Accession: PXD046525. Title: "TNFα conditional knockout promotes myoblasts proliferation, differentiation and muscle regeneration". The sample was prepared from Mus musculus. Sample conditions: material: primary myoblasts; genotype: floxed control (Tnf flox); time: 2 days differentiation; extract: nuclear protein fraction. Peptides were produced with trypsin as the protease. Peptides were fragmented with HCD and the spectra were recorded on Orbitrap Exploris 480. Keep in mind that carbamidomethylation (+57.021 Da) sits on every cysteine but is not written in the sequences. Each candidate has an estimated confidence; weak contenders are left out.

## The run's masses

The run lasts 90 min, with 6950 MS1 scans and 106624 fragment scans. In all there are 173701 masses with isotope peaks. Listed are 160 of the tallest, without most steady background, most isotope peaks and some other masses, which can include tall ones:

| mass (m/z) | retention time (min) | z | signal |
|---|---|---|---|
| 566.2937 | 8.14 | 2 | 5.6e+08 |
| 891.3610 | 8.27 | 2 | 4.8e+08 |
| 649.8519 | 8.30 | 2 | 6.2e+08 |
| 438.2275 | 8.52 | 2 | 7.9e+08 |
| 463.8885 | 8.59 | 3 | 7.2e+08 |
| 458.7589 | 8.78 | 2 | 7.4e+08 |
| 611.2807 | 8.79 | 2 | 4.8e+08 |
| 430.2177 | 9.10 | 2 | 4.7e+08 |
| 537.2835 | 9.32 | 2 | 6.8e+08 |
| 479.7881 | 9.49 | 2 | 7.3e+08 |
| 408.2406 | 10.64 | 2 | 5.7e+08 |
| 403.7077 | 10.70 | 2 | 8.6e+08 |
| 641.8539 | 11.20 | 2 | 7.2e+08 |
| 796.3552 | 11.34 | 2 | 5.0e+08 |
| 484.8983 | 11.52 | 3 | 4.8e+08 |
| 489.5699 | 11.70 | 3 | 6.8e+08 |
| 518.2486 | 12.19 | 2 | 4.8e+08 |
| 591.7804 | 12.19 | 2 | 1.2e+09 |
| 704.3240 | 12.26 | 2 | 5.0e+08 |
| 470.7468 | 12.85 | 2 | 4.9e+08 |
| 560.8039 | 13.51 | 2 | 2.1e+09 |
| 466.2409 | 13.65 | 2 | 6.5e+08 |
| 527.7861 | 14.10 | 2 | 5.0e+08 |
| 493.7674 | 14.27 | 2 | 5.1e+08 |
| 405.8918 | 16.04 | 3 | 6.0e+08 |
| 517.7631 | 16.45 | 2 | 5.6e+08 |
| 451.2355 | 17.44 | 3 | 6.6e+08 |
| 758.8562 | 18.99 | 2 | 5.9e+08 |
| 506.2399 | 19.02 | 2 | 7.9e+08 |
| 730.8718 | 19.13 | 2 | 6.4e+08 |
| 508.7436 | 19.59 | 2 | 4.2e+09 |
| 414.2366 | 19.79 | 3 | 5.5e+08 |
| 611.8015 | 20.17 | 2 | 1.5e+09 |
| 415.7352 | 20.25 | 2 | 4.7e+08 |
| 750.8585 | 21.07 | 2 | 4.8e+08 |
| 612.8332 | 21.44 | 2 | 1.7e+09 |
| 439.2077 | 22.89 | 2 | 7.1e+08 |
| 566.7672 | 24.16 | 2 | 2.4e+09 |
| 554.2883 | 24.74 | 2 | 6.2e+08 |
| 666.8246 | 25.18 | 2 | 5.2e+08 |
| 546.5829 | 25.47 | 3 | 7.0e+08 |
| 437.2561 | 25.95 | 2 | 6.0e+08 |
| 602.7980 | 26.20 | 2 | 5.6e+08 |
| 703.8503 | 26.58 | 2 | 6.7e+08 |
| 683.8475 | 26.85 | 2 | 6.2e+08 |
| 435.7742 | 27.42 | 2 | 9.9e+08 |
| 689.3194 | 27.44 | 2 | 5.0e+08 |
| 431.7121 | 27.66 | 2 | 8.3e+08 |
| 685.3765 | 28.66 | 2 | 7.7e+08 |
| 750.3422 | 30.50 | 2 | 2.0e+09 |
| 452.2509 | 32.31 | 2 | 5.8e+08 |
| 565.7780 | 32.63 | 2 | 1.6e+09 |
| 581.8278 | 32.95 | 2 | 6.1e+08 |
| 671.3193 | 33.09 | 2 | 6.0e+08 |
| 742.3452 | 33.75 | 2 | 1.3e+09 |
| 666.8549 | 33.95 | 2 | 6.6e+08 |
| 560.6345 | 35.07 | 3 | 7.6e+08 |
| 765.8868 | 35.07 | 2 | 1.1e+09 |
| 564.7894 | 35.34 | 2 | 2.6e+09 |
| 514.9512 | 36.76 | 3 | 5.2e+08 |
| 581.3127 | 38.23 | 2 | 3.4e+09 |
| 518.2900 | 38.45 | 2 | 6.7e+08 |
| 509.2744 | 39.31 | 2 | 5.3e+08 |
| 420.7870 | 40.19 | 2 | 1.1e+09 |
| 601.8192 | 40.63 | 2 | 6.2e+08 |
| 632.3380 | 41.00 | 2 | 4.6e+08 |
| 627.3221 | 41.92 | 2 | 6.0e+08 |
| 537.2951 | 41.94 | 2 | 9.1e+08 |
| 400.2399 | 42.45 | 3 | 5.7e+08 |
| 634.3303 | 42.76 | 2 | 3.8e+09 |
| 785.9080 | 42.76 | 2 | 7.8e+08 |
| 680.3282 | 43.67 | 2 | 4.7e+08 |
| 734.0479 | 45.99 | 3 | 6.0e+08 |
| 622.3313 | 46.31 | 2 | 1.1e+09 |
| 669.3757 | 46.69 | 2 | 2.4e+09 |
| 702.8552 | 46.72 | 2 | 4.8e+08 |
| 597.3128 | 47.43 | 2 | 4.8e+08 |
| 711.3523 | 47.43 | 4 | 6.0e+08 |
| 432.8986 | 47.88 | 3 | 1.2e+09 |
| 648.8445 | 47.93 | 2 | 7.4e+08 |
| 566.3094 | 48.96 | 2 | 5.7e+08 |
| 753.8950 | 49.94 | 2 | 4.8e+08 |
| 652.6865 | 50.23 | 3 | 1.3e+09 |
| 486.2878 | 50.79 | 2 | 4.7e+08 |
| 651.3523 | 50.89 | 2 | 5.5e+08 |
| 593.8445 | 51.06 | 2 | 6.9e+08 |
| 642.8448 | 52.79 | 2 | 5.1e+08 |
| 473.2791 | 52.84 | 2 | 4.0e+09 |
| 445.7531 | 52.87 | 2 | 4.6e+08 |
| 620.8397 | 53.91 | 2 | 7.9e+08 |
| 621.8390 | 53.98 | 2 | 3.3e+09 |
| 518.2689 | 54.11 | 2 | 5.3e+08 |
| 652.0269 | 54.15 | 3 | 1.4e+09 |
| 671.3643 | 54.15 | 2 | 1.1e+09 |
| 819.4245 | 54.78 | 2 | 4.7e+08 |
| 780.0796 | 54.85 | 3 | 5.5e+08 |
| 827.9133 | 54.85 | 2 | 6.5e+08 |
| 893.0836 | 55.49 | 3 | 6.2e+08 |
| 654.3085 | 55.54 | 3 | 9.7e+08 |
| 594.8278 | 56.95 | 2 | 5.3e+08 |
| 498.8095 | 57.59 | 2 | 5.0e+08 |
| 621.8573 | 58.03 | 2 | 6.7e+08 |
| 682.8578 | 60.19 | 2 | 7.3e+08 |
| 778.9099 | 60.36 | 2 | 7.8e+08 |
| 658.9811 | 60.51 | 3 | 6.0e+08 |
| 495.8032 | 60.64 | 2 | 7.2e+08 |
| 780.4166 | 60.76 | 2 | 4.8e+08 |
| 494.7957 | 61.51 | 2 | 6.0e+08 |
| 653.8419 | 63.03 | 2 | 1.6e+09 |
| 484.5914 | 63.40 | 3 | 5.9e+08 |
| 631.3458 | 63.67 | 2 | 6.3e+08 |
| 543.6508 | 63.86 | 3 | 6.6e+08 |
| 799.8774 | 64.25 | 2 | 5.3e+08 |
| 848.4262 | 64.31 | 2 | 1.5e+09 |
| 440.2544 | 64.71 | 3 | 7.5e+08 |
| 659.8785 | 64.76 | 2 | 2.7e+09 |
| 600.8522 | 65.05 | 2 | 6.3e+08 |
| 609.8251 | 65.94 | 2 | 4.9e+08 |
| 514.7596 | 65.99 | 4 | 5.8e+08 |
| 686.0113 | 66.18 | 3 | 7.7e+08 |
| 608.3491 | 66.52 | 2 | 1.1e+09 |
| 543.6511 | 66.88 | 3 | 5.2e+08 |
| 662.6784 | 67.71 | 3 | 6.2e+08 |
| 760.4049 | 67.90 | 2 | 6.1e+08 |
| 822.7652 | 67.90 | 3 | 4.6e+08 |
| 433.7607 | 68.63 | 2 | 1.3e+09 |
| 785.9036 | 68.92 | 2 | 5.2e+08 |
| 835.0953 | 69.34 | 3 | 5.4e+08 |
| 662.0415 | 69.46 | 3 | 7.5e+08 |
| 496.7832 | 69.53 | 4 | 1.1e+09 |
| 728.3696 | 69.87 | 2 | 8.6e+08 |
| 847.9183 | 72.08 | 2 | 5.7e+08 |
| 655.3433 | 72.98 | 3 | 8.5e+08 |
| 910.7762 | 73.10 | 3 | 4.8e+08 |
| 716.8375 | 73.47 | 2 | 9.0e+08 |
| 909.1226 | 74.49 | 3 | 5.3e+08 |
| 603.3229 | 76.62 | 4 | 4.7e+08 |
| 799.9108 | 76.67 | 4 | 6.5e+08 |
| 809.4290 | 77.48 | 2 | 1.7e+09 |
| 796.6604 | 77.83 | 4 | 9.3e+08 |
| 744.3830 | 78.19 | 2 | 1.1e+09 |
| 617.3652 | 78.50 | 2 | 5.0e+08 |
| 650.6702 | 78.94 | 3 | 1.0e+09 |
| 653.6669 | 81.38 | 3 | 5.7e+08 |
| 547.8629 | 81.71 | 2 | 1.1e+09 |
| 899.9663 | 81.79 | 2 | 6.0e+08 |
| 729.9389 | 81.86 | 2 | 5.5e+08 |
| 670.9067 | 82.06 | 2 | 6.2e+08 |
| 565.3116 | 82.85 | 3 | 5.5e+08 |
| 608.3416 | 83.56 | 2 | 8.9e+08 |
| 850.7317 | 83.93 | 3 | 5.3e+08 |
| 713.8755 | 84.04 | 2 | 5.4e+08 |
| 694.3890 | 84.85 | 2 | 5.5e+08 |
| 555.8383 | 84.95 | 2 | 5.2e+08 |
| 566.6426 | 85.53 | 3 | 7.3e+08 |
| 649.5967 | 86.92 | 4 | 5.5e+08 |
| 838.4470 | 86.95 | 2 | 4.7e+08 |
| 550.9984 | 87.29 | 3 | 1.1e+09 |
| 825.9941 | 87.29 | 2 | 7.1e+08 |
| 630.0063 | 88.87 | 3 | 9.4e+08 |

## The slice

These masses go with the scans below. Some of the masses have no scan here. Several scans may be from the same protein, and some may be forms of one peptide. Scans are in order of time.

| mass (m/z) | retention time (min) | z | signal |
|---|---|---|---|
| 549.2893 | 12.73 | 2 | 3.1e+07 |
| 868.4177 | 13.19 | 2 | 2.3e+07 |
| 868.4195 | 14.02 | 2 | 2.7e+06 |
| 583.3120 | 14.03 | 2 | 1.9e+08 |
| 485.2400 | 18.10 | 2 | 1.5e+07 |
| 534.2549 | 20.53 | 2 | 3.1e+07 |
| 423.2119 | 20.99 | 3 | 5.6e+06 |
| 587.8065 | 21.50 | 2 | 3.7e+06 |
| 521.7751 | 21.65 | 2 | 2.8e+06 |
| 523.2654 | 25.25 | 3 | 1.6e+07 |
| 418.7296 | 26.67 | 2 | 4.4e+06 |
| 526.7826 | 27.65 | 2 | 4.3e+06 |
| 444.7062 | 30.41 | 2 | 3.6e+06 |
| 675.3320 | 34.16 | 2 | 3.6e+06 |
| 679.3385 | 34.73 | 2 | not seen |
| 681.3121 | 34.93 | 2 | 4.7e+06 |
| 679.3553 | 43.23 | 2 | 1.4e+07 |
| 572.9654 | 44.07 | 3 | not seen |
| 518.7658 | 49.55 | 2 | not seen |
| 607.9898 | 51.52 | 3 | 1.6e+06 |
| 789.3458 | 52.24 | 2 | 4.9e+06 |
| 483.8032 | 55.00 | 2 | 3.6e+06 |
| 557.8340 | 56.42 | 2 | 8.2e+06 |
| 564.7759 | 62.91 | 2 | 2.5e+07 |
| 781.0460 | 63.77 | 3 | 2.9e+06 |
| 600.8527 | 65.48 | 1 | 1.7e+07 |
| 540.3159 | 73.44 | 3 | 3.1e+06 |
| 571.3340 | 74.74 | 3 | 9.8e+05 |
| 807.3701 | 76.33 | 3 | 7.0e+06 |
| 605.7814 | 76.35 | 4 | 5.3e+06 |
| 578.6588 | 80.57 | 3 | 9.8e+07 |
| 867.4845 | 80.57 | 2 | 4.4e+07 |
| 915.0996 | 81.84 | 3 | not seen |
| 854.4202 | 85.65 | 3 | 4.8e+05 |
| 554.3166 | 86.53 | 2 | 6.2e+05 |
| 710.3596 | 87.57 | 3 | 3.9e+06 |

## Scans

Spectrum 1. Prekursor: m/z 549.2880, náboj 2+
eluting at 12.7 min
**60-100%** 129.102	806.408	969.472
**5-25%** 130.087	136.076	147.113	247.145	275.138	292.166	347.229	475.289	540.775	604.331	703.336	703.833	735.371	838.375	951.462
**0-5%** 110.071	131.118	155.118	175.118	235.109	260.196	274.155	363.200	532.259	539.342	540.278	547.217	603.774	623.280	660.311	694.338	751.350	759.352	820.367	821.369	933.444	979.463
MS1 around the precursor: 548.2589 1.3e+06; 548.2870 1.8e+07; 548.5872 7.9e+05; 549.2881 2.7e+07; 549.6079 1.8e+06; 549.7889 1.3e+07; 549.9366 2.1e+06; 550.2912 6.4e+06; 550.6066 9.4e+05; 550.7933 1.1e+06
Peak assignments:
147.113  y1 +K
260.196  y2 +I
347.229  y3 +S
475.289  y4 +Q
604.331  y5 +E
735.371  y6 +M
806.408  y7 +A
969.472  y8 +Y
292.166  b2 +KY
363.200  b3 +A
623.280  b5 +ME
751.350  b6 +Q
838.375  b7 +S
951.462  b8 +I
129.102  y1-H2O
130.087  y1-NH3
274.155  b2-H2O
275.138  b2-NH3
820.367  b7-H2O
933.444  b8-H2O
540.278  parent-H2O^2
540.775  parent-NH3^2
235.109  int YA
136.076  Y immonium
ID: KYAMEQSIK [almost certain]

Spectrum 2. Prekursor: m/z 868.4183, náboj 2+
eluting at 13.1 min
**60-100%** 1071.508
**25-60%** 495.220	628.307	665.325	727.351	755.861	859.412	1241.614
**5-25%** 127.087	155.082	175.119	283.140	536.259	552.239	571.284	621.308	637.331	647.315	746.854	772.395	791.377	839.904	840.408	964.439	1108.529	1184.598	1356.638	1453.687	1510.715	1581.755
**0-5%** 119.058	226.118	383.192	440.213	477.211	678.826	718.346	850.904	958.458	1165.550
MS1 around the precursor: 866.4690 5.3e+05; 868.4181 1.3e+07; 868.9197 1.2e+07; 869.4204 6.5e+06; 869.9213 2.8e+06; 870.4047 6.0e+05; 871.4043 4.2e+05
Peak assignments:
175.119  y1 +R
1108.529  y10
1165.550  y11 +G
571.284  b5
628.307  b6 +G
859.412  parent-H2O^2
ID: QNKAEGLGM[Oxidation]VTEEGTR [highly likely]

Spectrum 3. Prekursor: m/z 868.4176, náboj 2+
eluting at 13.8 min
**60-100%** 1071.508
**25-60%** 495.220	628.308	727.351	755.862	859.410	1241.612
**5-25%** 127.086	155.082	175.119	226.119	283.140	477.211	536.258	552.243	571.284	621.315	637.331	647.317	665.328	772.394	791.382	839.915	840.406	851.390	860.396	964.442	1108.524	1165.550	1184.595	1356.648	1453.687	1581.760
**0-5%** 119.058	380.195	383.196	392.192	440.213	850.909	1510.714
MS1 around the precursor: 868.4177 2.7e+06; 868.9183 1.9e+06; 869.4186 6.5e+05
Same precursor as scan 2. Recurring here: scan 2's b5, b6, y1, y10 and y11.
Peak assignments:
175.119  y1 +R
791.382  y7
1108.524  y10 +LGM[Oxidation]
1165.550  y11 +G
571.284  b5
628.308  b6 +G
859.410  parent-H2O^2
ID: QNKAEGLGM[Oxidation]VTEEGTR [highly likely]

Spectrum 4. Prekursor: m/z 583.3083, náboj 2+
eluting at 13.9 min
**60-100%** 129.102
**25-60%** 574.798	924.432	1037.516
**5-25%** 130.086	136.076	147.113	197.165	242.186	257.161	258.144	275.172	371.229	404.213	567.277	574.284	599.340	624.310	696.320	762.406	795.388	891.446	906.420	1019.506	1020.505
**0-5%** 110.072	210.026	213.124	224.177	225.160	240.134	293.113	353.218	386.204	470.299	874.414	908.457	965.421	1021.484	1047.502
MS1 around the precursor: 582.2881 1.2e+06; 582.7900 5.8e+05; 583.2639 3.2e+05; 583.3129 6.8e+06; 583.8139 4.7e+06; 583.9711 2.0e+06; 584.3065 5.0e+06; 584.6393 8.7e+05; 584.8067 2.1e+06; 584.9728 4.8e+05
Peak assignments:
147.113  y1 +K
275.172  y2 +Q
404.213  y3 +E
567.277  y4 +Y
696.320  y5 +E
795.388  y6 +V
924.432  y7 +E
1037.516  y8 +L
242.186  b2 +KL
371.229  b3 +E
470.299  b4 +V
599.340  b5 +E
762.406  b6 +Y
891.446  b7 +E
1019.506  b8 +Q
129.102  y1-H2O
130.086  y1-NH3
257.161  y2-H2O
258.144  y2-NH3
386.204  y3-H2O
906.420  y7-H2O
224.177  b2-H2O
225.160  b2-NH3
353.218  b3-H2O
874.414  b7-NH3
574.798  parent-NH3^2
293.113  int EY
136.076  Y immonium
1020.505  b8 M+1
ID: KLEVEYEQK [almost certain]

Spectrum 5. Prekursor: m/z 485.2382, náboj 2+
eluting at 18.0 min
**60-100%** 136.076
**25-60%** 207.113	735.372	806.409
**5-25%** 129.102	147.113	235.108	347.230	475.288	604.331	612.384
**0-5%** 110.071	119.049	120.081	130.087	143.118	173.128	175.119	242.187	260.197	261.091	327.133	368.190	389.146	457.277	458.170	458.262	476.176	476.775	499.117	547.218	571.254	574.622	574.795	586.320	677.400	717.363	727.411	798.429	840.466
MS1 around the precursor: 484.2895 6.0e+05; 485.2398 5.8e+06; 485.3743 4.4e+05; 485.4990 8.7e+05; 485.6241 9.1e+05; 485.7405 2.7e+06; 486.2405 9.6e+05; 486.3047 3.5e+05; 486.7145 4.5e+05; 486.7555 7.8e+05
Against scan 1, the neutral mass is about 128.10 Da lighter. Recurring here: that scan's y1, y2, y3, y4, y5, y6 and y7.
Peak assignments:
147.113  y1 +K
260.197  y2 +I
347.230  y3 +S
475.288  y4 +Q
604.331  y5 +E
735.372  y6 +M
368.190  y6^2
806.409  y7 +A
235.108  b2 +YA
129.102  y1-H2O
130.087  y1-NH3
242.187  y2-H2O
457.277  y4-H2O
458.262  y4-NH3
586.320  y5-H2O
717.363  y6-H2O
207.113  a2
261.091  int ME
389.146  int MEQ
136.076  Y immonium
ID: YAMEQSIK [almost certain]

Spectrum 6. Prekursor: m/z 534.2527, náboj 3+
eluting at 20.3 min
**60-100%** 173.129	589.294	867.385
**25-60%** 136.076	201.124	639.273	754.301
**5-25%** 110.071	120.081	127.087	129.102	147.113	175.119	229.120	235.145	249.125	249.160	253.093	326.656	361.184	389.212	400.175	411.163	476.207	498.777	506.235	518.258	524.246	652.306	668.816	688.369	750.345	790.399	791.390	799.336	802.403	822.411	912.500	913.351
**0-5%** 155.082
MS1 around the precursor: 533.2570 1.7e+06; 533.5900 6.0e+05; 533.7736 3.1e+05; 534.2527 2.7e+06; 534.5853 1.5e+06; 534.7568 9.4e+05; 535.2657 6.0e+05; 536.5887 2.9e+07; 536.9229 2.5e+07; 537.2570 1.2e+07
Peak assignments:
175.119  y1 +R
389.212  y3 +VD
518.258  y4 +E
589.294  y5 +A
688.369  y6 +V
802.403  y7 +N
253.093  b2 +DH
411.163  b4 +AS
524.246  b5 +I
652.306  b6 +Q
326.656  b6^2
799.336  b7 +M[Oxidation]
400.175  b7^2
506.235  b5-H2O
110.071  H immonium
ID: DHASIQM[Oxidation]NVAEVDR [almost certain]

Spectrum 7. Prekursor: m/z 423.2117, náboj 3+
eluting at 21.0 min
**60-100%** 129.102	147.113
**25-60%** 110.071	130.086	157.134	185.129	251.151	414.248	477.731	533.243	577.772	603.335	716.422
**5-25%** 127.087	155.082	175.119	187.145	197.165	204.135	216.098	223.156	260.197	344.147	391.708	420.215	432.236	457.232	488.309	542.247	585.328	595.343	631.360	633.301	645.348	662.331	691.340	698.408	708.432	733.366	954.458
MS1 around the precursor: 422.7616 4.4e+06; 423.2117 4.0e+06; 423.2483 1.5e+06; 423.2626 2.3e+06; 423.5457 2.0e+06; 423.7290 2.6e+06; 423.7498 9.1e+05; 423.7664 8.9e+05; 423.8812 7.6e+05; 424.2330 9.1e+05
Peak assignments:
175.119  y1 +R
432.236  y3 +WA
645.348  y5 +NV
391.708  y6^2 +H
420.215  y7^2 +G
954.458  y8 +N[Deamidated]
477.731  y8^2
542.247  y9^2 +E
577.772  y10^2 +A
185.129  b2 +LA
533.243  y9-H2O^2
157.134  a2
110.071  H immonium
ID: LAEN[Deamidated]GHNVWAR [almost certain]

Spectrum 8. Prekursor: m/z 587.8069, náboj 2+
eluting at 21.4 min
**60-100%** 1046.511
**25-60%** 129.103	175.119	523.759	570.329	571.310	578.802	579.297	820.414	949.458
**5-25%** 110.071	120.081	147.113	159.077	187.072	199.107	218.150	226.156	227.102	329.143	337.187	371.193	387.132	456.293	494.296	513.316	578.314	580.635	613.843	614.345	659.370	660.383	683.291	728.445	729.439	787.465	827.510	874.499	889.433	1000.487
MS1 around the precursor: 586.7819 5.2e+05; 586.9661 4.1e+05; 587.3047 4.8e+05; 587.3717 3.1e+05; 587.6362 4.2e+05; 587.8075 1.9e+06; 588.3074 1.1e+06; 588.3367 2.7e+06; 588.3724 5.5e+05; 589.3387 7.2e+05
Peak assignments:
175.119  y1 +R
456.293  y4 +PAL
513.316  y5 +G
660.383  y6 +F
820.414  y7 +C
949.458  y8 +E
1046.511  y9 +P
523.759  y9^2
226.156  b2 +KP
1000.487  b9
337.187  b3-H2O
578.802  parent-H2O^2
579.297  parent-NH3^2
199.107  int PE-CO
227.102  int PE
387.132  int PEC
120.081  F immonium
ID: KPECFGPALR [almost certain]

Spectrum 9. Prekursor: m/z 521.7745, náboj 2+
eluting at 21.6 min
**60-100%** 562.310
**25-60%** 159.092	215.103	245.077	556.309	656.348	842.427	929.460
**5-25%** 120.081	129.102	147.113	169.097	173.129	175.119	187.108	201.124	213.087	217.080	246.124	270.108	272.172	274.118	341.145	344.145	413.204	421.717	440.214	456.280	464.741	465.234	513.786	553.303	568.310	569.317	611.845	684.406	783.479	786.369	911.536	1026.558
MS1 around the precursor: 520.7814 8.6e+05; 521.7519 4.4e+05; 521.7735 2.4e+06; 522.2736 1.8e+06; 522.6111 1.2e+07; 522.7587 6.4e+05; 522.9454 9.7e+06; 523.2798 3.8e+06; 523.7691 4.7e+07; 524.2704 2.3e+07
Peak assignments:
175.119  y1 +R
569.317  y5
656.348  y6 +S
842.427  y7 +W
421.717  y7^2
929.460  y8 +S
465.234  y8^2
201.124  b2 +IS
413.204  y7-NH3^2
173.129  a2
159.092  W immonium
ID: ISWSGSHLR [almost certain]
Likely co-fragmented peptide: VDEVPDGAVKPPTNK (3+, m/z 522.61): y1 147.113, b2 215.103, b3 344.145, y5 556.309, y6 684.406, y9 911.536, y10 1026.558

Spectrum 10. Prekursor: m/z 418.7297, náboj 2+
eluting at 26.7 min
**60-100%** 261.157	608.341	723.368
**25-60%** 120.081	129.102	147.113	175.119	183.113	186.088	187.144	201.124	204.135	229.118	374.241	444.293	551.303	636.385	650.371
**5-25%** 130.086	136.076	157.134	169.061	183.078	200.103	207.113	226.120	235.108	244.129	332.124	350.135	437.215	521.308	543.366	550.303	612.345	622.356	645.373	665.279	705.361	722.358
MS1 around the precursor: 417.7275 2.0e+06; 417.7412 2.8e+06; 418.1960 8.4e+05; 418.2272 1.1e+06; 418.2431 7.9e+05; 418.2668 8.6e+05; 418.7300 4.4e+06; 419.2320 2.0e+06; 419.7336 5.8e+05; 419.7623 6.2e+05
Peak assignments:
147.113  y1 +K
261.157  y2 +N
374.241  y3 +I
521.308  y4 +F
608.341  y5 +S
723.368  y6 +D
229.118  b2 +LD
129.102  y1-H2O
130.086  y1-NH3
244.129  y2-NH3
705.361  y6-H2O
201.124  a2
207.113  int SF-CO
235.108  int SF
332.124  int DSF-H2O
350.135  int DSF
120.081  F immonium
ID: LDSFINK [almost certain]

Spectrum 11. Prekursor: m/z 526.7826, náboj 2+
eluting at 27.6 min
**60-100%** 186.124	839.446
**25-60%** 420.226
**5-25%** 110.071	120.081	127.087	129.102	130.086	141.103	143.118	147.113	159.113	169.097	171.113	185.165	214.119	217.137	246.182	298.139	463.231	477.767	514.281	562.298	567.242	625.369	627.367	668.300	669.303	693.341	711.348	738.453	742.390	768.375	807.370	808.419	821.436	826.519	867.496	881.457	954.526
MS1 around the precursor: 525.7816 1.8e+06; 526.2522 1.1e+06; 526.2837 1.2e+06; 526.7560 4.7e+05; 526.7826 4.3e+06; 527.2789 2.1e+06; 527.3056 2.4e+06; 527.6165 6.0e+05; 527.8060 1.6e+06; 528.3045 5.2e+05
Peak assignments:
147.113  y1 +K
514.281  y4 +HVM
627.367  y5 +L
742.390  y6 +N[Deamidated]
839.446  y7 +P
420.226  y7^2
214.119  b2 +NV
129.102  y1-H2O
130.086  y1-NH3
186.124  a2
463.231  int PN[Deamidated]LH
562.298  int PN[Deamidated]LHV
693.341  int PN[Deamidated]LHVM
110.071  H immonium
ID: NVPN[Deamidated]LHVMK [almost certain]

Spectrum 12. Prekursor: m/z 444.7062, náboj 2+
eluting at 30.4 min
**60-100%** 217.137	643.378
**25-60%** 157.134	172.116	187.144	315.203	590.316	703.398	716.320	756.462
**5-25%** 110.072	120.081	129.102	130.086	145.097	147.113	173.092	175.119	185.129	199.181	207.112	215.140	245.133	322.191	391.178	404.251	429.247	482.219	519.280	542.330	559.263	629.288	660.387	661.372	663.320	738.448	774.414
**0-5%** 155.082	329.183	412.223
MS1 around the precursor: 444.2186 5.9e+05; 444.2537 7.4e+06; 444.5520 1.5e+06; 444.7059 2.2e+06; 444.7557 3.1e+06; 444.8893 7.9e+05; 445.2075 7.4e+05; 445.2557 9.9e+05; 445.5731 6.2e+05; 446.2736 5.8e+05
Peak assignments:
175.119  y1 +R
322.191  y2 +F
482.219  y3 +C
629.288  y4 +F
716.320  y5 +S
173.092  b2 +AT
155.082  b2-H2O
145.097  a2
120.081  F immonium
ID: ATSFCFR [almost certain]
Likely co-fragmented peptide: MLTINPAK (2+, m/z 444.26): y1 147.113, b2 245.133, y3 315.203, y4 429.247, y5 542.330, y6 643.378, y7 756.462

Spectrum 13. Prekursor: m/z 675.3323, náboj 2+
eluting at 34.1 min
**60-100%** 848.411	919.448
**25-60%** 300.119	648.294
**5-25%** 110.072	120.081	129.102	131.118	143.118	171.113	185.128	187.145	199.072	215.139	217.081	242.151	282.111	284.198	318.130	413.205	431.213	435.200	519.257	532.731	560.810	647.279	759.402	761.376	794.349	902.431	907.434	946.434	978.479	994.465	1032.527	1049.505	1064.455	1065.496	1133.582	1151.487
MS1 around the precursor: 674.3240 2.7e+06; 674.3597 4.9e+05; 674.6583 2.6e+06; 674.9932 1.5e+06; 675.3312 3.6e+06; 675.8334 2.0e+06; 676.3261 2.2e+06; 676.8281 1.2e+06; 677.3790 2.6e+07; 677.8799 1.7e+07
Peak assignments:
519.257  y4
648.294  y5 +E
761.376  y6 +L
848.411  y7 +S
919.448  y8 +A
1032.527  y9 +I
1133.582  y10 +T
217.081  b2 +DT
318.130  b3 +T
431.213  b4 +I
902.431  y8-NH3
199.072  b2-H2O
300.119  b3-H2O
413.205  b4-H2O
185.128  int IA
187.145  int TI-CO
215.139  int TI
ID: DTTIASLEETNR [almost certain]

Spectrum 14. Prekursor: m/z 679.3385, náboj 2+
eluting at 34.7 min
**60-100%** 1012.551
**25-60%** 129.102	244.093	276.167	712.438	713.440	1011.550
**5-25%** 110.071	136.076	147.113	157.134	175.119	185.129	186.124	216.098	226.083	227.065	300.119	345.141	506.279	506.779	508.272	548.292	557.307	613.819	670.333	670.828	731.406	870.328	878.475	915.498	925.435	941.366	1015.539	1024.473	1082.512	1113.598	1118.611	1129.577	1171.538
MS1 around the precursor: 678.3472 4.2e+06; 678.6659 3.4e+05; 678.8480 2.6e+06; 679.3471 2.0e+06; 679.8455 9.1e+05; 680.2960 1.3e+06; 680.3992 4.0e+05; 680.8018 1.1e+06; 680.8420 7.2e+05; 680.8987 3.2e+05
Peak assignments:
175.119  y1 +R
276.167  y2 +T
731.406  y6
878.475  y7 +F
1015.539  y8 +H
508.272  y8^2
1129.577  y9 +N
613.819  y10^2 +P
1082.512  b9
670.333  parent-H2O^2
670.828  parent-NH3^2
110.071  H immonium
ID: MPNHFLQVDTR [almost certain]

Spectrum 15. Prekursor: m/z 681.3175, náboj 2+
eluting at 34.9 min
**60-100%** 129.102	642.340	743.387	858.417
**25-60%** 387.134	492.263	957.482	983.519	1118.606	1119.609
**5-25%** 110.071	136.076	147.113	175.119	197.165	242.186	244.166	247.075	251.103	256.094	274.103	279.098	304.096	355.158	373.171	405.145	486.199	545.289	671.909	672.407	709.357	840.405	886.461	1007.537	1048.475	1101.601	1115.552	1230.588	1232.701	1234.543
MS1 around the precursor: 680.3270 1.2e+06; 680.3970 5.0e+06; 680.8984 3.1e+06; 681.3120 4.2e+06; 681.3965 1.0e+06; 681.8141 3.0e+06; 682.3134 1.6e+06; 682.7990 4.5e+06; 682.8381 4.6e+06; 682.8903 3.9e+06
Peak assignments:
175.119  y1 +R
545.289  y4 +PCL
642.340  y5 +P
743.387  y6 +T
858.417  y7 +D
957.482  y8 +V
1115.552  y10 +GT
1230.588  y11 +D
247.075  b2 +MD
304.096  b3 +G
405.145  b4 +T
840.405  y7-H2O
387.134  b4-H2O
486.199  b5-H2O
256.094  int DGT-H2O
274.103  int DGT
373.171  int DGTV
ID: MDGTVDTPPCLR [almost certain]

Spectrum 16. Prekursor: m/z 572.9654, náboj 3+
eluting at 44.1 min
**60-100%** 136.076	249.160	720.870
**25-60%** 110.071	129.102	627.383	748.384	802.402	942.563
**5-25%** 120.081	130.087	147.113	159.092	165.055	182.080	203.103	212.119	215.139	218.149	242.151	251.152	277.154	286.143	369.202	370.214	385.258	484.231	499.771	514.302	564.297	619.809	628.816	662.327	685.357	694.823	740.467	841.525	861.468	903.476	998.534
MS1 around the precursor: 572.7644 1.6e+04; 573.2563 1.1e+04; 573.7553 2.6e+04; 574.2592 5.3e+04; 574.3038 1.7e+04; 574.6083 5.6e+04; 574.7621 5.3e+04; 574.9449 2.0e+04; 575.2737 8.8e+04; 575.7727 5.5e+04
Peak assignments:
147.113  y1 +K
218.149  y2 +A
748.384  y7
861.468  y8 +L
998.534  y9 +H
499.771  y9^2
564.297  y10^2 +E
628.816  y11^2 +E
685.357  y12^2 +L
720.870  y13^2 +A
802.402  y14^2 +Y
277.154  b2 +LY
129.102  y1-H2O
130.087  y1-NH3
619.809  y11-H2O^2
249.160  a2
251.152  int HL
110.071  H immonium
136.076  Y immonium
ID: LYALEEHLSSEVQAK [almost certain]
Likely co-fragmented peptide: TTTTLIEPIR (2+, m/z 572.83): b2 203.103, y3 385.258, y4 514.302, y5 627.383, y6 740.467, y8 942.563

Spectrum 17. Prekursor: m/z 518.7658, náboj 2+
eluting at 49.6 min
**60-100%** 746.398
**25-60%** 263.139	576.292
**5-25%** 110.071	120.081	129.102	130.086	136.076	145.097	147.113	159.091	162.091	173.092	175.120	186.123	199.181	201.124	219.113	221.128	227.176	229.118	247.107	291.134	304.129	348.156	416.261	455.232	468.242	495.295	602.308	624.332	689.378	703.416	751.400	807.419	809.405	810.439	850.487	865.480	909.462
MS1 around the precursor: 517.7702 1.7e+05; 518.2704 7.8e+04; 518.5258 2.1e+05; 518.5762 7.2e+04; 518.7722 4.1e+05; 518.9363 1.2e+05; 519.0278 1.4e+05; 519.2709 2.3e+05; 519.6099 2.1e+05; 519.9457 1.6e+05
Peak assignments:
175.120  y1 +R
416.261  y4 +GAI
576.292  y5 +C
689.378  y6 +I
746.398  y7 +G
909.462  y8 +Y
455.232  y8^2
291.134  b2 +[Delta:H(2)C(2)]-TY
348.156  b3 +G
263.139  a2
136.076  Y immonium
ID: [Delta:H(2)C(2)]-TYGICGAIR [highly likely]

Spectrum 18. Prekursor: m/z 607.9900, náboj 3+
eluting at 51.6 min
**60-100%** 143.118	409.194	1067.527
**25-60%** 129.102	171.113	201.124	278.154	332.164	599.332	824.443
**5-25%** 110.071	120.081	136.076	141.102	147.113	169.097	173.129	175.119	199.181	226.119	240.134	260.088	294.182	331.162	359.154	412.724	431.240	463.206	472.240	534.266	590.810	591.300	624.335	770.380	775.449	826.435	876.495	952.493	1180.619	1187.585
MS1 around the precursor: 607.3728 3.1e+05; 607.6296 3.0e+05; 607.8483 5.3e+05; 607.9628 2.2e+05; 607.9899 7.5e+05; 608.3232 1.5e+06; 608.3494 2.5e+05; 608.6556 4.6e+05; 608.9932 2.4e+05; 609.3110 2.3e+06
Peak assignments:
147.113  y1 +K
294.182  y2 +F
431.240  y3 +H
599.332  y5 +PA
824.443  y7 +PQ
412.724  y7^2
952.493  y9 +GA
1067.527  y10 +N[Deamidated]
534.266  y10^2
1180.619  y11 +I
590.810  y11^2
826.435  y16^2
171.113  b2 +GL
129.102  y1-H2O
240.134  b3-H2O
624.335  b7-H2O
143.118  a2
141.102  int AP-CO
169.097  int AP
173.129  int LS-CO
201.124  int LS
226.119  int PQ
260.088  int SGD
359.154  int SGDV
110.071  H immonium
120.081  F immonium
ID: GLSGDVLIN[Deamidated]GAPQPAHFK [almost certain]

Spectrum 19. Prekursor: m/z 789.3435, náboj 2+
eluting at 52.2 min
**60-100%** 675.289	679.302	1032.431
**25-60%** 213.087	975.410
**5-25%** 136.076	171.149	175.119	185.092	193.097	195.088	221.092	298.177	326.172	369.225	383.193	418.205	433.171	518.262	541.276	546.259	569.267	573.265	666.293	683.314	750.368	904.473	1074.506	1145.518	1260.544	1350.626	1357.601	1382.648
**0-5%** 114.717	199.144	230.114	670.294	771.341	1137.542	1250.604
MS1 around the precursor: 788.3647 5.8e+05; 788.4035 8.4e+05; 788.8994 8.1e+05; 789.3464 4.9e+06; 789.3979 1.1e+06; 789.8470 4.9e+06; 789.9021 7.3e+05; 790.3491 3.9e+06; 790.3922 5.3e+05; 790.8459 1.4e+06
Peak assignments:
175.119  y1 +R
418.205  y4 +GGE
675.289  y6 +PC
975.410  y8 +WN
1032.431  y9 +G
1145.518  y10 +I
573.265  y10^2
1260.544  y11 +D
1357.601  y12 +P
679.302  y12^2
221.092  b2 +GY
433.171  b4 +PD
546.259  b5 +I
670.294  y12-H2O^2
771.341  b7-H2O
193.097  a2
518.262  a5
185.092  int PD-CO
213.087  int PD
326.172  int PDI
383.193  int PDIG
683.314  int PDIGWN
136.076  Y immonium
ID: GYPDIGWNPCGGER [almost certain]

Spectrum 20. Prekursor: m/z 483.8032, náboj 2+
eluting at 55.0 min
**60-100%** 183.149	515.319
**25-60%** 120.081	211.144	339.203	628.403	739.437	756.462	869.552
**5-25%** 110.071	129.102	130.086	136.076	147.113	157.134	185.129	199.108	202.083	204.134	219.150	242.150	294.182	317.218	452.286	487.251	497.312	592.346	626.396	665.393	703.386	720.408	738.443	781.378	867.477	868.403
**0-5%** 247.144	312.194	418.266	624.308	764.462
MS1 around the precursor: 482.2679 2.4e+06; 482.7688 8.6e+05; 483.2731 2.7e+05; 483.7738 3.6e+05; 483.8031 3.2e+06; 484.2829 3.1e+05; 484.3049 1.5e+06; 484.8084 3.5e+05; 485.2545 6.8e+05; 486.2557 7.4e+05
Peak assignments:
147.113  y1 +K
204.134  y2 +G
317.218  y3 +L
418.266  y4 +T
515.319  y5 +P
628.403  y6 +I
756.462  y7 +Q
869.552  y8 +L
211.144  b2 +PL
339.203  b3 +Q
452.286  b4 +I
129.102  y1-H2O
130.086  y1-NH3
497.312  y5-H2O
739.437  y7-NH3
183.149  a2
199.108  int PT
242.150  int LQ
294.182  int IPT-H2O
312.194  int IPT
ID: PLQIPTLGK [almost certain]

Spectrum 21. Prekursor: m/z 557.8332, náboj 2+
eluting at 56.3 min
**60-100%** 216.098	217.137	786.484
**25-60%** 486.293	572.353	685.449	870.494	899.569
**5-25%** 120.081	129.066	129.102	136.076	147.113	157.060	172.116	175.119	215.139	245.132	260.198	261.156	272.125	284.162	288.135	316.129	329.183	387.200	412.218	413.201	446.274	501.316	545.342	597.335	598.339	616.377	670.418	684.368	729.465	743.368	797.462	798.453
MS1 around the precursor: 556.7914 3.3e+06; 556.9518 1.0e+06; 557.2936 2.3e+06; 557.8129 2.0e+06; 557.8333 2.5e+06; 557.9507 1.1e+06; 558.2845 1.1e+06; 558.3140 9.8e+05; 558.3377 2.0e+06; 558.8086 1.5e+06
Peak assignments:
175.119  y1 +R
501.316  y4 +NVI
572.353  y5 +A
786.484  y7 +TL
899.569  y8 +I
216.098  b2 +TN
329.183  b3 +I
412.218  b4-H2O
413.201  b4-NH3
ID: TNITLANVIR [almost certain]
Likely co-fragmented peptide: YSQTGNYELAVALSR (3+, m/z 557.95): y4 446.274, y5 545.342, y6 616.377, y7 729.465

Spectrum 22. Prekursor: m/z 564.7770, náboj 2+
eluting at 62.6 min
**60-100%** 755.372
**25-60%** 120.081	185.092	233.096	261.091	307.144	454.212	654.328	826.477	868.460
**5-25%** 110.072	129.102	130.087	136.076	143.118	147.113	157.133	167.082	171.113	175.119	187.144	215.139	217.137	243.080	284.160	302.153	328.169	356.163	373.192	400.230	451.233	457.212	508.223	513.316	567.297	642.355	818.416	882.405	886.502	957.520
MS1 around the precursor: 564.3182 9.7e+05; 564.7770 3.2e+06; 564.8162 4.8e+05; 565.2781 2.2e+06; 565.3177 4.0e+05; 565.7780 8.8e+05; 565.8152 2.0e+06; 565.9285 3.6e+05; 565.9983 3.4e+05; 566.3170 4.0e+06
Peak assignments:
147.113  y1 +K
307.144  y2 +C
454.212  y3 +F
567.297  y4 +L
654.328  y5 +S
755.372  y6 +T
868.460  y7 +I
261.091  b2 +EM
129.102  y1-H2O
130.087  y1-NH3
243.080  b2-H2O
356.163  b3-H2O
457.212  b4-H2O
233.096  a2
187.144  int IT-CO
215.139  int IT
508.223  int SLFC
120.081  F immonium
ID: EMITSLFCK [almost certain]
Likely co-fragmented peptide: GLMALELPQR (2+, m/z 564.32): b2 171.113, y1 175.119, b3 302.153, b4 373.192, y3 400.230, y4 513.316, y5 642.355, y7 826.477, y8 957.520

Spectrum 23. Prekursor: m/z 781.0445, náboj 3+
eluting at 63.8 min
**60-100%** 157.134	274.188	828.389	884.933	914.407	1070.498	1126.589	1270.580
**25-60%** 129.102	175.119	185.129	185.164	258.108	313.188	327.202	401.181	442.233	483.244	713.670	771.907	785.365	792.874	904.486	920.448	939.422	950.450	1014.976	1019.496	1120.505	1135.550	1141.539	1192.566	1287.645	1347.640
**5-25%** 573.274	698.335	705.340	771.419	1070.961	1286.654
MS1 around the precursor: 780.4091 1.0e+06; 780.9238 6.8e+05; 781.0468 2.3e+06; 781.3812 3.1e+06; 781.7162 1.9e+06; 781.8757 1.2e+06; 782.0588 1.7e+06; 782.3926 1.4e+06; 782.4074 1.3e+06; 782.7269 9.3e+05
Peak assignments:
175.119  y1 +R
483.244  y5
698.335  y7 +SQ
785.365  y8 +S
914.407  y9 +E
1070.498  y11 +GV
1141.539  y12 +A
1270.580  y13 +E
792.874  y16^2 +NTV
828.389  y17^2 +A
884.933  y18^2 +L
950.450  y19^2 +M
1014.976  y20^2 +E
1135.550  y22^2 +LQ
185.129  b2 +AL
313.188  b3 +Q
442.233  b4 +E
573.274  b5 +M
157.134  a2
258.108  int QE
ID: ALQEMLANTVEAGVESSQGGGHR [almost certain]
Likely co-fragmented peptide: IVNLTENAGYYFR (2+, m/z 780.40): b3 327.202, y5 705.340, y9 1120.505, y11 1347.640

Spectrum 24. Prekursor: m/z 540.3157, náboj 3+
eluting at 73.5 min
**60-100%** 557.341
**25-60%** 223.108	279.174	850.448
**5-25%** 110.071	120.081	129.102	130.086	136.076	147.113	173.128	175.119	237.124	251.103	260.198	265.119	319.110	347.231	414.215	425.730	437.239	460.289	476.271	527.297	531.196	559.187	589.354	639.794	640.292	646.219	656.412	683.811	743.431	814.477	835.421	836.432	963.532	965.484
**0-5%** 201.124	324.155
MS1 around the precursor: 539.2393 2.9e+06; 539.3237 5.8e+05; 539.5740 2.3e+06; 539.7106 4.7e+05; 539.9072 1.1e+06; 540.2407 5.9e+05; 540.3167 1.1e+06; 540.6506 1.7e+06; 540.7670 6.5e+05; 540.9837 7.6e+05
Peak assignments:
175.119  y1 +R
460.289  y4 +ATL
557.341  y5 +P
279.174  y5^2
656.412  y6 +V
414.215  b3 +YLH
527.297  b4 +L
850.448  b7 +PPE
425.730  b7^2
963.532  b8 +I
324.155  int PPE
437.239  int LPPE
110.071  H immonium
136.076  Y immonium
ID: YLHLPPEIVPATLR [almost certain]

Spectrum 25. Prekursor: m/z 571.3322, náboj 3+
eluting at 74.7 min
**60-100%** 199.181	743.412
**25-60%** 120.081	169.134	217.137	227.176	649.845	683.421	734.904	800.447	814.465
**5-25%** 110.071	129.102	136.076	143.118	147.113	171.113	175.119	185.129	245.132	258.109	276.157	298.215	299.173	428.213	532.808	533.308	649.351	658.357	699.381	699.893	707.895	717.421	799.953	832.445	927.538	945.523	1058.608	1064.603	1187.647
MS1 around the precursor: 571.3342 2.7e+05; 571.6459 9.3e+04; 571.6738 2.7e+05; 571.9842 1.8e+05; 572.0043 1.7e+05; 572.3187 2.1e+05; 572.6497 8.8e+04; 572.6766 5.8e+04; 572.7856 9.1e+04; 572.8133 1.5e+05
Peak assignments:
147.113  y1 +K
276.157  y2 +E
717.421  y6
832.445  y7 +D
945.523  y8 +L
1058.608  y9 +L
1187.647  y10 +E
658.357  y11^2 +Q
707.895  y12^2 +V
743.412  y13^2 +A
799.953  y14^2 +L
227.176  b2 +LL
298.215  b3 +A
129.102  y1-H2O
649.351  y11-H2O^2
649.845  y11-NH3^2
699.381  y12-NH3^2
734.904  y13-NH3^2
199.181  a2
143.118  int AV-CO
171.113  int AV
185.129  int LA
258.109  int QE
299.173  int AVQ
428.213  int AVQE
ID: LLAVQELLDKEALEK [almost certain]

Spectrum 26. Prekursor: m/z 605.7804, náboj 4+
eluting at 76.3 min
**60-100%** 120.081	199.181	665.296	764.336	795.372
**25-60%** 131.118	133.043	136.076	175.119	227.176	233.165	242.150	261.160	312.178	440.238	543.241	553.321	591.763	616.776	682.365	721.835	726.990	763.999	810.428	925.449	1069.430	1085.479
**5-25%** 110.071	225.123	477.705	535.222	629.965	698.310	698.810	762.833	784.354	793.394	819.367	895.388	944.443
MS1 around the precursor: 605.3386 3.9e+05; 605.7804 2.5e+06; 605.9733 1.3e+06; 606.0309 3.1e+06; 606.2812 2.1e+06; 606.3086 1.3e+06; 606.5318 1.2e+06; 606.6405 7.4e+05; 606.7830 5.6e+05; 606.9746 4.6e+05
Peak assignments:
175.119  y1 +R
312.178  y2 +H
440.238  y3 +Q
553.321  y4 +L
682.365  y5 +E
810.428  y6 +Q
925.449  y7 +D
1085.479  y8 +C
543.241  y8^2
616.776  y9^2 +F
698.310  y10^2 +Y
762.833  y11^2 +E
819.367  y12^2 +L
944.443  y14^2 +HL
629.965  y14^3
726.990  y16^3 +MC
242.150  b2 +LQ
793.394  y6-NH3
225.123  b2-NH3
199.181  int LL-CO
227.176  int LL
110.071  H immonium
120.081  F immonium
133.043  C(cam) immonium
136.076  Y immonium
698.810  y10^2 M+1
ID: LQMCHLLEYFCDQELQHR [almost certain]

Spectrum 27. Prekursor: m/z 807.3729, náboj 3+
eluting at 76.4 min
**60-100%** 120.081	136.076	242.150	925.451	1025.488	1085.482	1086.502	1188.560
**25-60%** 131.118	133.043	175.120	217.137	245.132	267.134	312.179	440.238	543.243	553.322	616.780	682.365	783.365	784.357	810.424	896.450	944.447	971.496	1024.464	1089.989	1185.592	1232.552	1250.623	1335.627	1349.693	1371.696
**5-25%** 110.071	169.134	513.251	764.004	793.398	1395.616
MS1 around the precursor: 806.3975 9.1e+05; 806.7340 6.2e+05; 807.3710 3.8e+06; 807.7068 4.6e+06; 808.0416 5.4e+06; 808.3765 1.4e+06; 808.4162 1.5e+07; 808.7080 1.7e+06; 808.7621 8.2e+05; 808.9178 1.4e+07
Same neutral mass as scan 26, at another charge and at about the same time. The peaks in common include that scan's y4, y5, y6, y7, y8, y8^2, y9^2 and y14^2.
Peak assignments:
175.120  y1 +R
312.179  y2 +H
440.238  y3 +Q
553.322  y4 +L
682.365  y5 +E
810.424  y6 +Q
925.451  y7 +D
1085.482  y8 +C
543.243  y8^2
1232.552  y9 +F
616.780  y9^2
1395.616  y10 +Y
944.447  y14^2
1024.464  y15^2 +C
1089.989  y16^2 +M
242.150  b2 +LQ
783.365  b6
896.450  b7 +L
1025.488  b8 +E
513.251  b8^2
1188.560  b9 +Y
1335.627  b10 +F
793.398  y6-NH3
110.071  H immonium
120.081  F immonium
133.043  C(cam) immonium
136.076  Y immonium
ID: LQMCHLLEYFCDQELQHR [almost certain]

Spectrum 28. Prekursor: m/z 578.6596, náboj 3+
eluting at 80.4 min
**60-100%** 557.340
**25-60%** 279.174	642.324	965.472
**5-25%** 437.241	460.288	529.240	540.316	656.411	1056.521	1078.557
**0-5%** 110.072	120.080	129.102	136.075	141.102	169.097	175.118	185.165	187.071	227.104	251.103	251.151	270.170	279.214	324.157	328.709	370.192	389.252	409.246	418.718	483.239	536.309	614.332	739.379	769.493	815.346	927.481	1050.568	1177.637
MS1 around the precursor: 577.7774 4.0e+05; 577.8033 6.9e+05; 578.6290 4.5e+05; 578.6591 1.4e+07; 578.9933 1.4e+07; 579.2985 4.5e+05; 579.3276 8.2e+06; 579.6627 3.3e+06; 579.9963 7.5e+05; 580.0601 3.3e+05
Compared with scan 24, this peptide measures about 115.03 Da heavier. Recurring here: scan 24's y1, y4, y5, y5^2 and y6. Shifted by that mass, divided by the ion's charge: that scan's b3 to 529.240 (b4 here), b4 to 642.324 (b5 here), b7 to 965.472 (b8 here), b7^2 to 483.239 (b8^2 here), b8 to 1078.557 (b9 here).
Peak assignments:
175.118  y1 +R
389.252  y3 +TL
460.288  y4 +A
557.340  y5 +P
279.174  y5^2
656.411  y6 +V
328.709  y6^2
769.493  y7 +I
529.240  b4
642.324  b5 +L
739.379  b6 +P
370.192  b6^2
418.718  b7^2 +P
965.472  b8 +E
483.239  b8^2
1078.557  b9 +I
540.316  y5-NH3
270.170  y5-H2O^2
251.103  a2
614.332  a5
1050.568  a9
141.102  int PA-CO
169.097  int PA
227.104  int PE
251.151  int LH
324.157  int PPE
437.241  int LPPE
536.309  int PPEIV
110.072  H immonium
136.075  Y immonium
ID: DYLHLPPEIVPATLR [almost certain]

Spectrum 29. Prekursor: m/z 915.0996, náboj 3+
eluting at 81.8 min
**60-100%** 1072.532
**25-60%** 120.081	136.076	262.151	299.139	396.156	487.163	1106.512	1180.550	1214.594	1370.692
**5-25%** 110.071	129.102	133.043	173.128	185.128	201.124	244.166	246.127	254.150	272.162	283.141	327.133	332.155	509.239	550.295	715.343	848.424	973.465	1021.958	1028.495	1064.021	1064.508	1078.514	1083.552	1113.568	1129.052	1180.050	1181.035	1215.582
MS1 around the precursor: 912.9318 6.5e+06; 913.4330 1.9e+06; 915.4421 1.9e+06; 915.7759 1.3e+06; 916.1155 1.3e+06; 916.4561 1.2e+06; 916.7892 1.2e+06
Peak assignments:
1113.568  y9
1214.594  y10 +T
1370.692  y12 +GV
973.465  y17^2
1072.532  y19^2 +PT
1129.052  y20^2 +L
327.133  b2 +YY
487.163  b3 +C
1064.021  y19-NH3^2
299.139  a2
173.128  int VT-CO
201.124  int VT
110.071  H immonium
120.081  F immonium
133.043  C(cam) immonium
136.076  Y immonium
ID: YYCLPTGWANFGVTSEEELHLTR [highly likely]

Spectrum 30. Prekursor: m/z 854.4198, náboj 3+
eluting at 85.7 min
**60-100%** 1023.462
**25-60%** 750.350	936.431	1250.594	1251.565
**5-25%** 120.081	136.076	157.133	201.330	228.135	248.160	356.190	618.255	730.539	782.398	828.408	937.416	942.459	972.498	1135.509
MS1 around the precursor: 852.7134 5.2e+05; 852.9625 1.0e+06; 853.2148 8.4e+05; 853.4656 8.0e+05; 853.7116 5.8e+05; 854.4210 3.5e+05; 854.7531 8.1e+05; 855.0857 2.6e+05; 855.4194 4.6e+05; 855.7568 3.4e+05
Peak assignments:
248.160  y2 +TK
750.350  y6
936.431  y7 +W
1023.462  y8 +S
1250.594  y10 +NI
972.498  y16^2
618.255  b6
828.408  b8 +PL
157.133  a2
228.135  int LN
ID: ALSEGCPLLEQLNISWCDQVTK [highly likely]

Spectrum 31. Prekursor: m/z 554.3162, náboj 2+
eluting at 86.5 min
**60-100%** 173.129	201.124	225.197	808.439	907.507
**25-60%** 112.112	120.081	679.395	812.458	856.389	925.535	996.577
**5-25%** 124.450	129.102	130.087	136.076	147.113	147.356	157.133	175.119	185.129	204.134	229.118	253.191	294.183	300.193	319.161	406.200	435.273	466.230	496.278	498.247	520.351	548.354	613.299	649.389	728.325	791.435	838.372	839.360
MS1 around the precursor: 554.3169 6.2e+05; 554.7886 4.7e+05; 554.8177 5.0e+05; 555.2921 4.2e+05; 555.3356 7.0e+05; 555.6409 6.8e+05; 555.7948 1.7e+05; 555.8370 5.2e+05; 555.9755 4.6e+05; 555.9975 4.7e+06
Peak assignments:
175.119  y1 +R
435.273  y3 +FL
548.354  y4 +L
679.395  y5 +M
808.439  y6 +E
907.507  y7 +V
201.124  b2 +SL
300.193  b3 +V
173.129  a2
229.118  int VE
120.081  F immonium
ID: SLVEMLFLR [almost certain]

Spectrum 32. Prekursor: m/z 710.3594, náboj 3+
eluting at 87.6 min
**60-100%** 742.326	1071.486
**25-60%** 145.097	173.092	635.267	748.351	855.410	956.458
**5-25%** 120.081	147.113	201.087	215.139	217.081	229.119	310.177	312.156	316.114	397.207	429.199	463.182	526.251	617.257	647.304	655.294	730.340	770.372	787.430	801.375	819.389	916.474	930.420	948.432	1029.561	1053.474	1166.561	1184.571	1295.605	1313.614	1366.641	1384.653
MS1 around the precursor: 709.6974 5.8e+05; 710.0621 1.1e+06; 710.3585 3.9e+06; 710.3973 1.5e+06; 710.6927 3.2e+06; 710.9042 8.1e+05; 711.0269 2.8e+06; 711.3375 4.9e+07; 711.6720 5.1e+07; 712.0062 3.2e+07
Peak assignments:
787.430  y6
916.474  y7 +E
1029.561  y8 +L
770.372  b7
ID: EQALQEAMAQLEQLELER [about even]
Likely co-fragmented peptide: TAFDEAIAELDTLSEESYK (3+, m/z 711.34): y1 147.113, b2 173.092, y2 310.177, y3 397.207, y4 526.251, b6 635.267, y5 655.294, y6 742.326, b7 748.351, b8 819.389, y7 855.410, b9 948.432, y8 956.458, y9 1071.486, y10 1184.571, y11 1313.614, y12 1384.653

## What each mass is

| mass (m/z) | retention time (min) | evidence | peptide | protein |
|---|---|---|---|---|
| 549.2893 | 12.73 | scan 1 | KYAMEQSIK | Puf60 |
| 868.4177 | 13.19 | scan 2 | QNKAEGLGM[Oxidation]VTEEGTR | a variant or close relative of Ryr1 |
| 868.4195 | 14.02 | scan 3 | QNKAEGLGM[Oxidation]VTEEGTR | a variant or close relative of Ryr1 |
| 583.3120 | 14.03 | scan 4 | KLEVEYEQK | Wbp11 |
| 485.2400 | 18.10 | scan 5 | YAMEQSIK | Puf60 |
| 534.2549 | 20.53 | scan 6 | DHASIQM[Oxidation]NVAEVDR | Rps21 |
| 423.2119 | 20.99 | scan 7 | LAEN[Deamidated]GHNVWAR | Ryr1 |
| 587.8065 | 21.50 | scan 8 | KPECFGPALR | Ryr1 |
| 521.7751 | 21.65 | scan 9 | ISWSGSHLR | Ryr1 |
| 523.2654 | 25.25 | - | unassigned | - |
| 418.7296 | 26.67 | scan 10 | LDSFINK | Ryr1 |
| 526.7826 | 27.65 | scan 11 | NVPN[Deamidated]LHVMK | Rps10 |
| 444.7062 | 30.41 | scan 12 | ATSFCFR | Ryr1 |
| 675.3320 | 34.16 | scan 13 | DTTIASLEETNR | Rock2 |
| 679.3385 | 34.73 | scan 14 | MPNHFLQVDTR | Ryr1 |
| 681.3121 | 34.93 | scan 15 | MDGTVDTPPCLR | Ryr1 |
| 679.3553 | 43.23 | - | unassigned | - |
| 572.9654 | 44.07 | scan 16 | LYALEEHLSSEVQAK | Rock2 |
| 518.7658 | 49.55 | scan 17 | [Delta:H(2)C(2)]-TYGICGAIR | Rps21 |
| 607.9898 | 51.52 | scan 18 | GLSGDVLIN[Deamidated]GAPQPAHFK | Abcg2 |
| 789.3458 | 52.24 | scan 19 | GYPDIGWNPCGGER | Ryr1 |
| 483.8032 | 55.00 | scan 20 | PLQIPTLGK | Ryr1 |
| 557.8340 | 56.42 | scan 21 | TNITLANVIR | Wasf2 |
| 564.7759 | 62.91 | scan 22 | EMITSLFCK | Ryr1 |
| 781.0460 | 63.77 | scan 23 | ALQEMLANTVEAGVESSQGGGHR | Ryr1 |
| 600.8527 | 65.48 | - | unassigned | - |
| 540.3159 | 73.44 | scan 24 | YLHLPPEIVPATLR | Rps10 |
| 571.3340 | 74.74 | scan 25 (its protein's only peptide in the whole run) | LLAVQELLDKEALEK | Eepd1 (rests on one peptide) |
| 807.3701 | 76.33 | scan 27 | LQMCHLLEYFCDQELQHR | Ryr1 |
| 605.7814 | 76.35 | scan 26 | LQMCHLLEYFCDQELQHR | Ryr1 |
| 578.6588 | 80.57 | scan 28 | DYLHLPPEIVPATLR | Rps10 |
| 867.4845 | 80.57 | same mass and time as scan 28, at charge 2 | DYLHLPPEIVPATLR | Rps10 |
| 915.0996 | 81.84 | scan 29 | YYCLPTGWANFGVTSEEELHLTR | Ryr1 |
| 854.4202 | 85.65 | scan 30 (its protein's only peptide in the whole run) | ALSEGCPLLEQLNISWCDQVTK | Fbxl20 (rests on one peptide) |
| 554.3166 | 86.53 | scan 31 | SLVEMLFLR | Ryr1 |
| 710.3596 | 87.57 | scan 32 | EQALQEAMAQLEQLELER (uncertain) | Swap70, if the peptide is right |

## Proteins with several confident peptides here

- Scans 1 and 5: 2 peptides of Poly(U)-binding-splicing factor PUF60 (Puf60, Q3UEB3). These scans cover residues 77-85 of its 564 residues.
- Scans 2, 3, 7, 8, 9, 10, 12, 14, 15, 19, 20, 22, 23, 26, 27, 29 and 31: 15 peptides of Ryanodine receptor 1 (Ryr1, E9PZQ0) or of its close relatives.
- Scans 6 and 17: 2 peptides of Small ribosomal subunit protein eS21 (Rps21, Q9CQR2). These scans cover residues 28-41 and 52-60 of its 83 residues.
- Scans 11, 24 and 28: 3 peptides of Small ribosomal subunit protein eS10 (Rps10, P63325). These scans cover residues 39-47 and 81-95 of its 165 residues.
- Scans 13 and 16: 2 peptides of Rho-associated protein kinase 2 (Rock2, P70336). These scans cover residues 449-463 and 965-976 of its 1388 residues.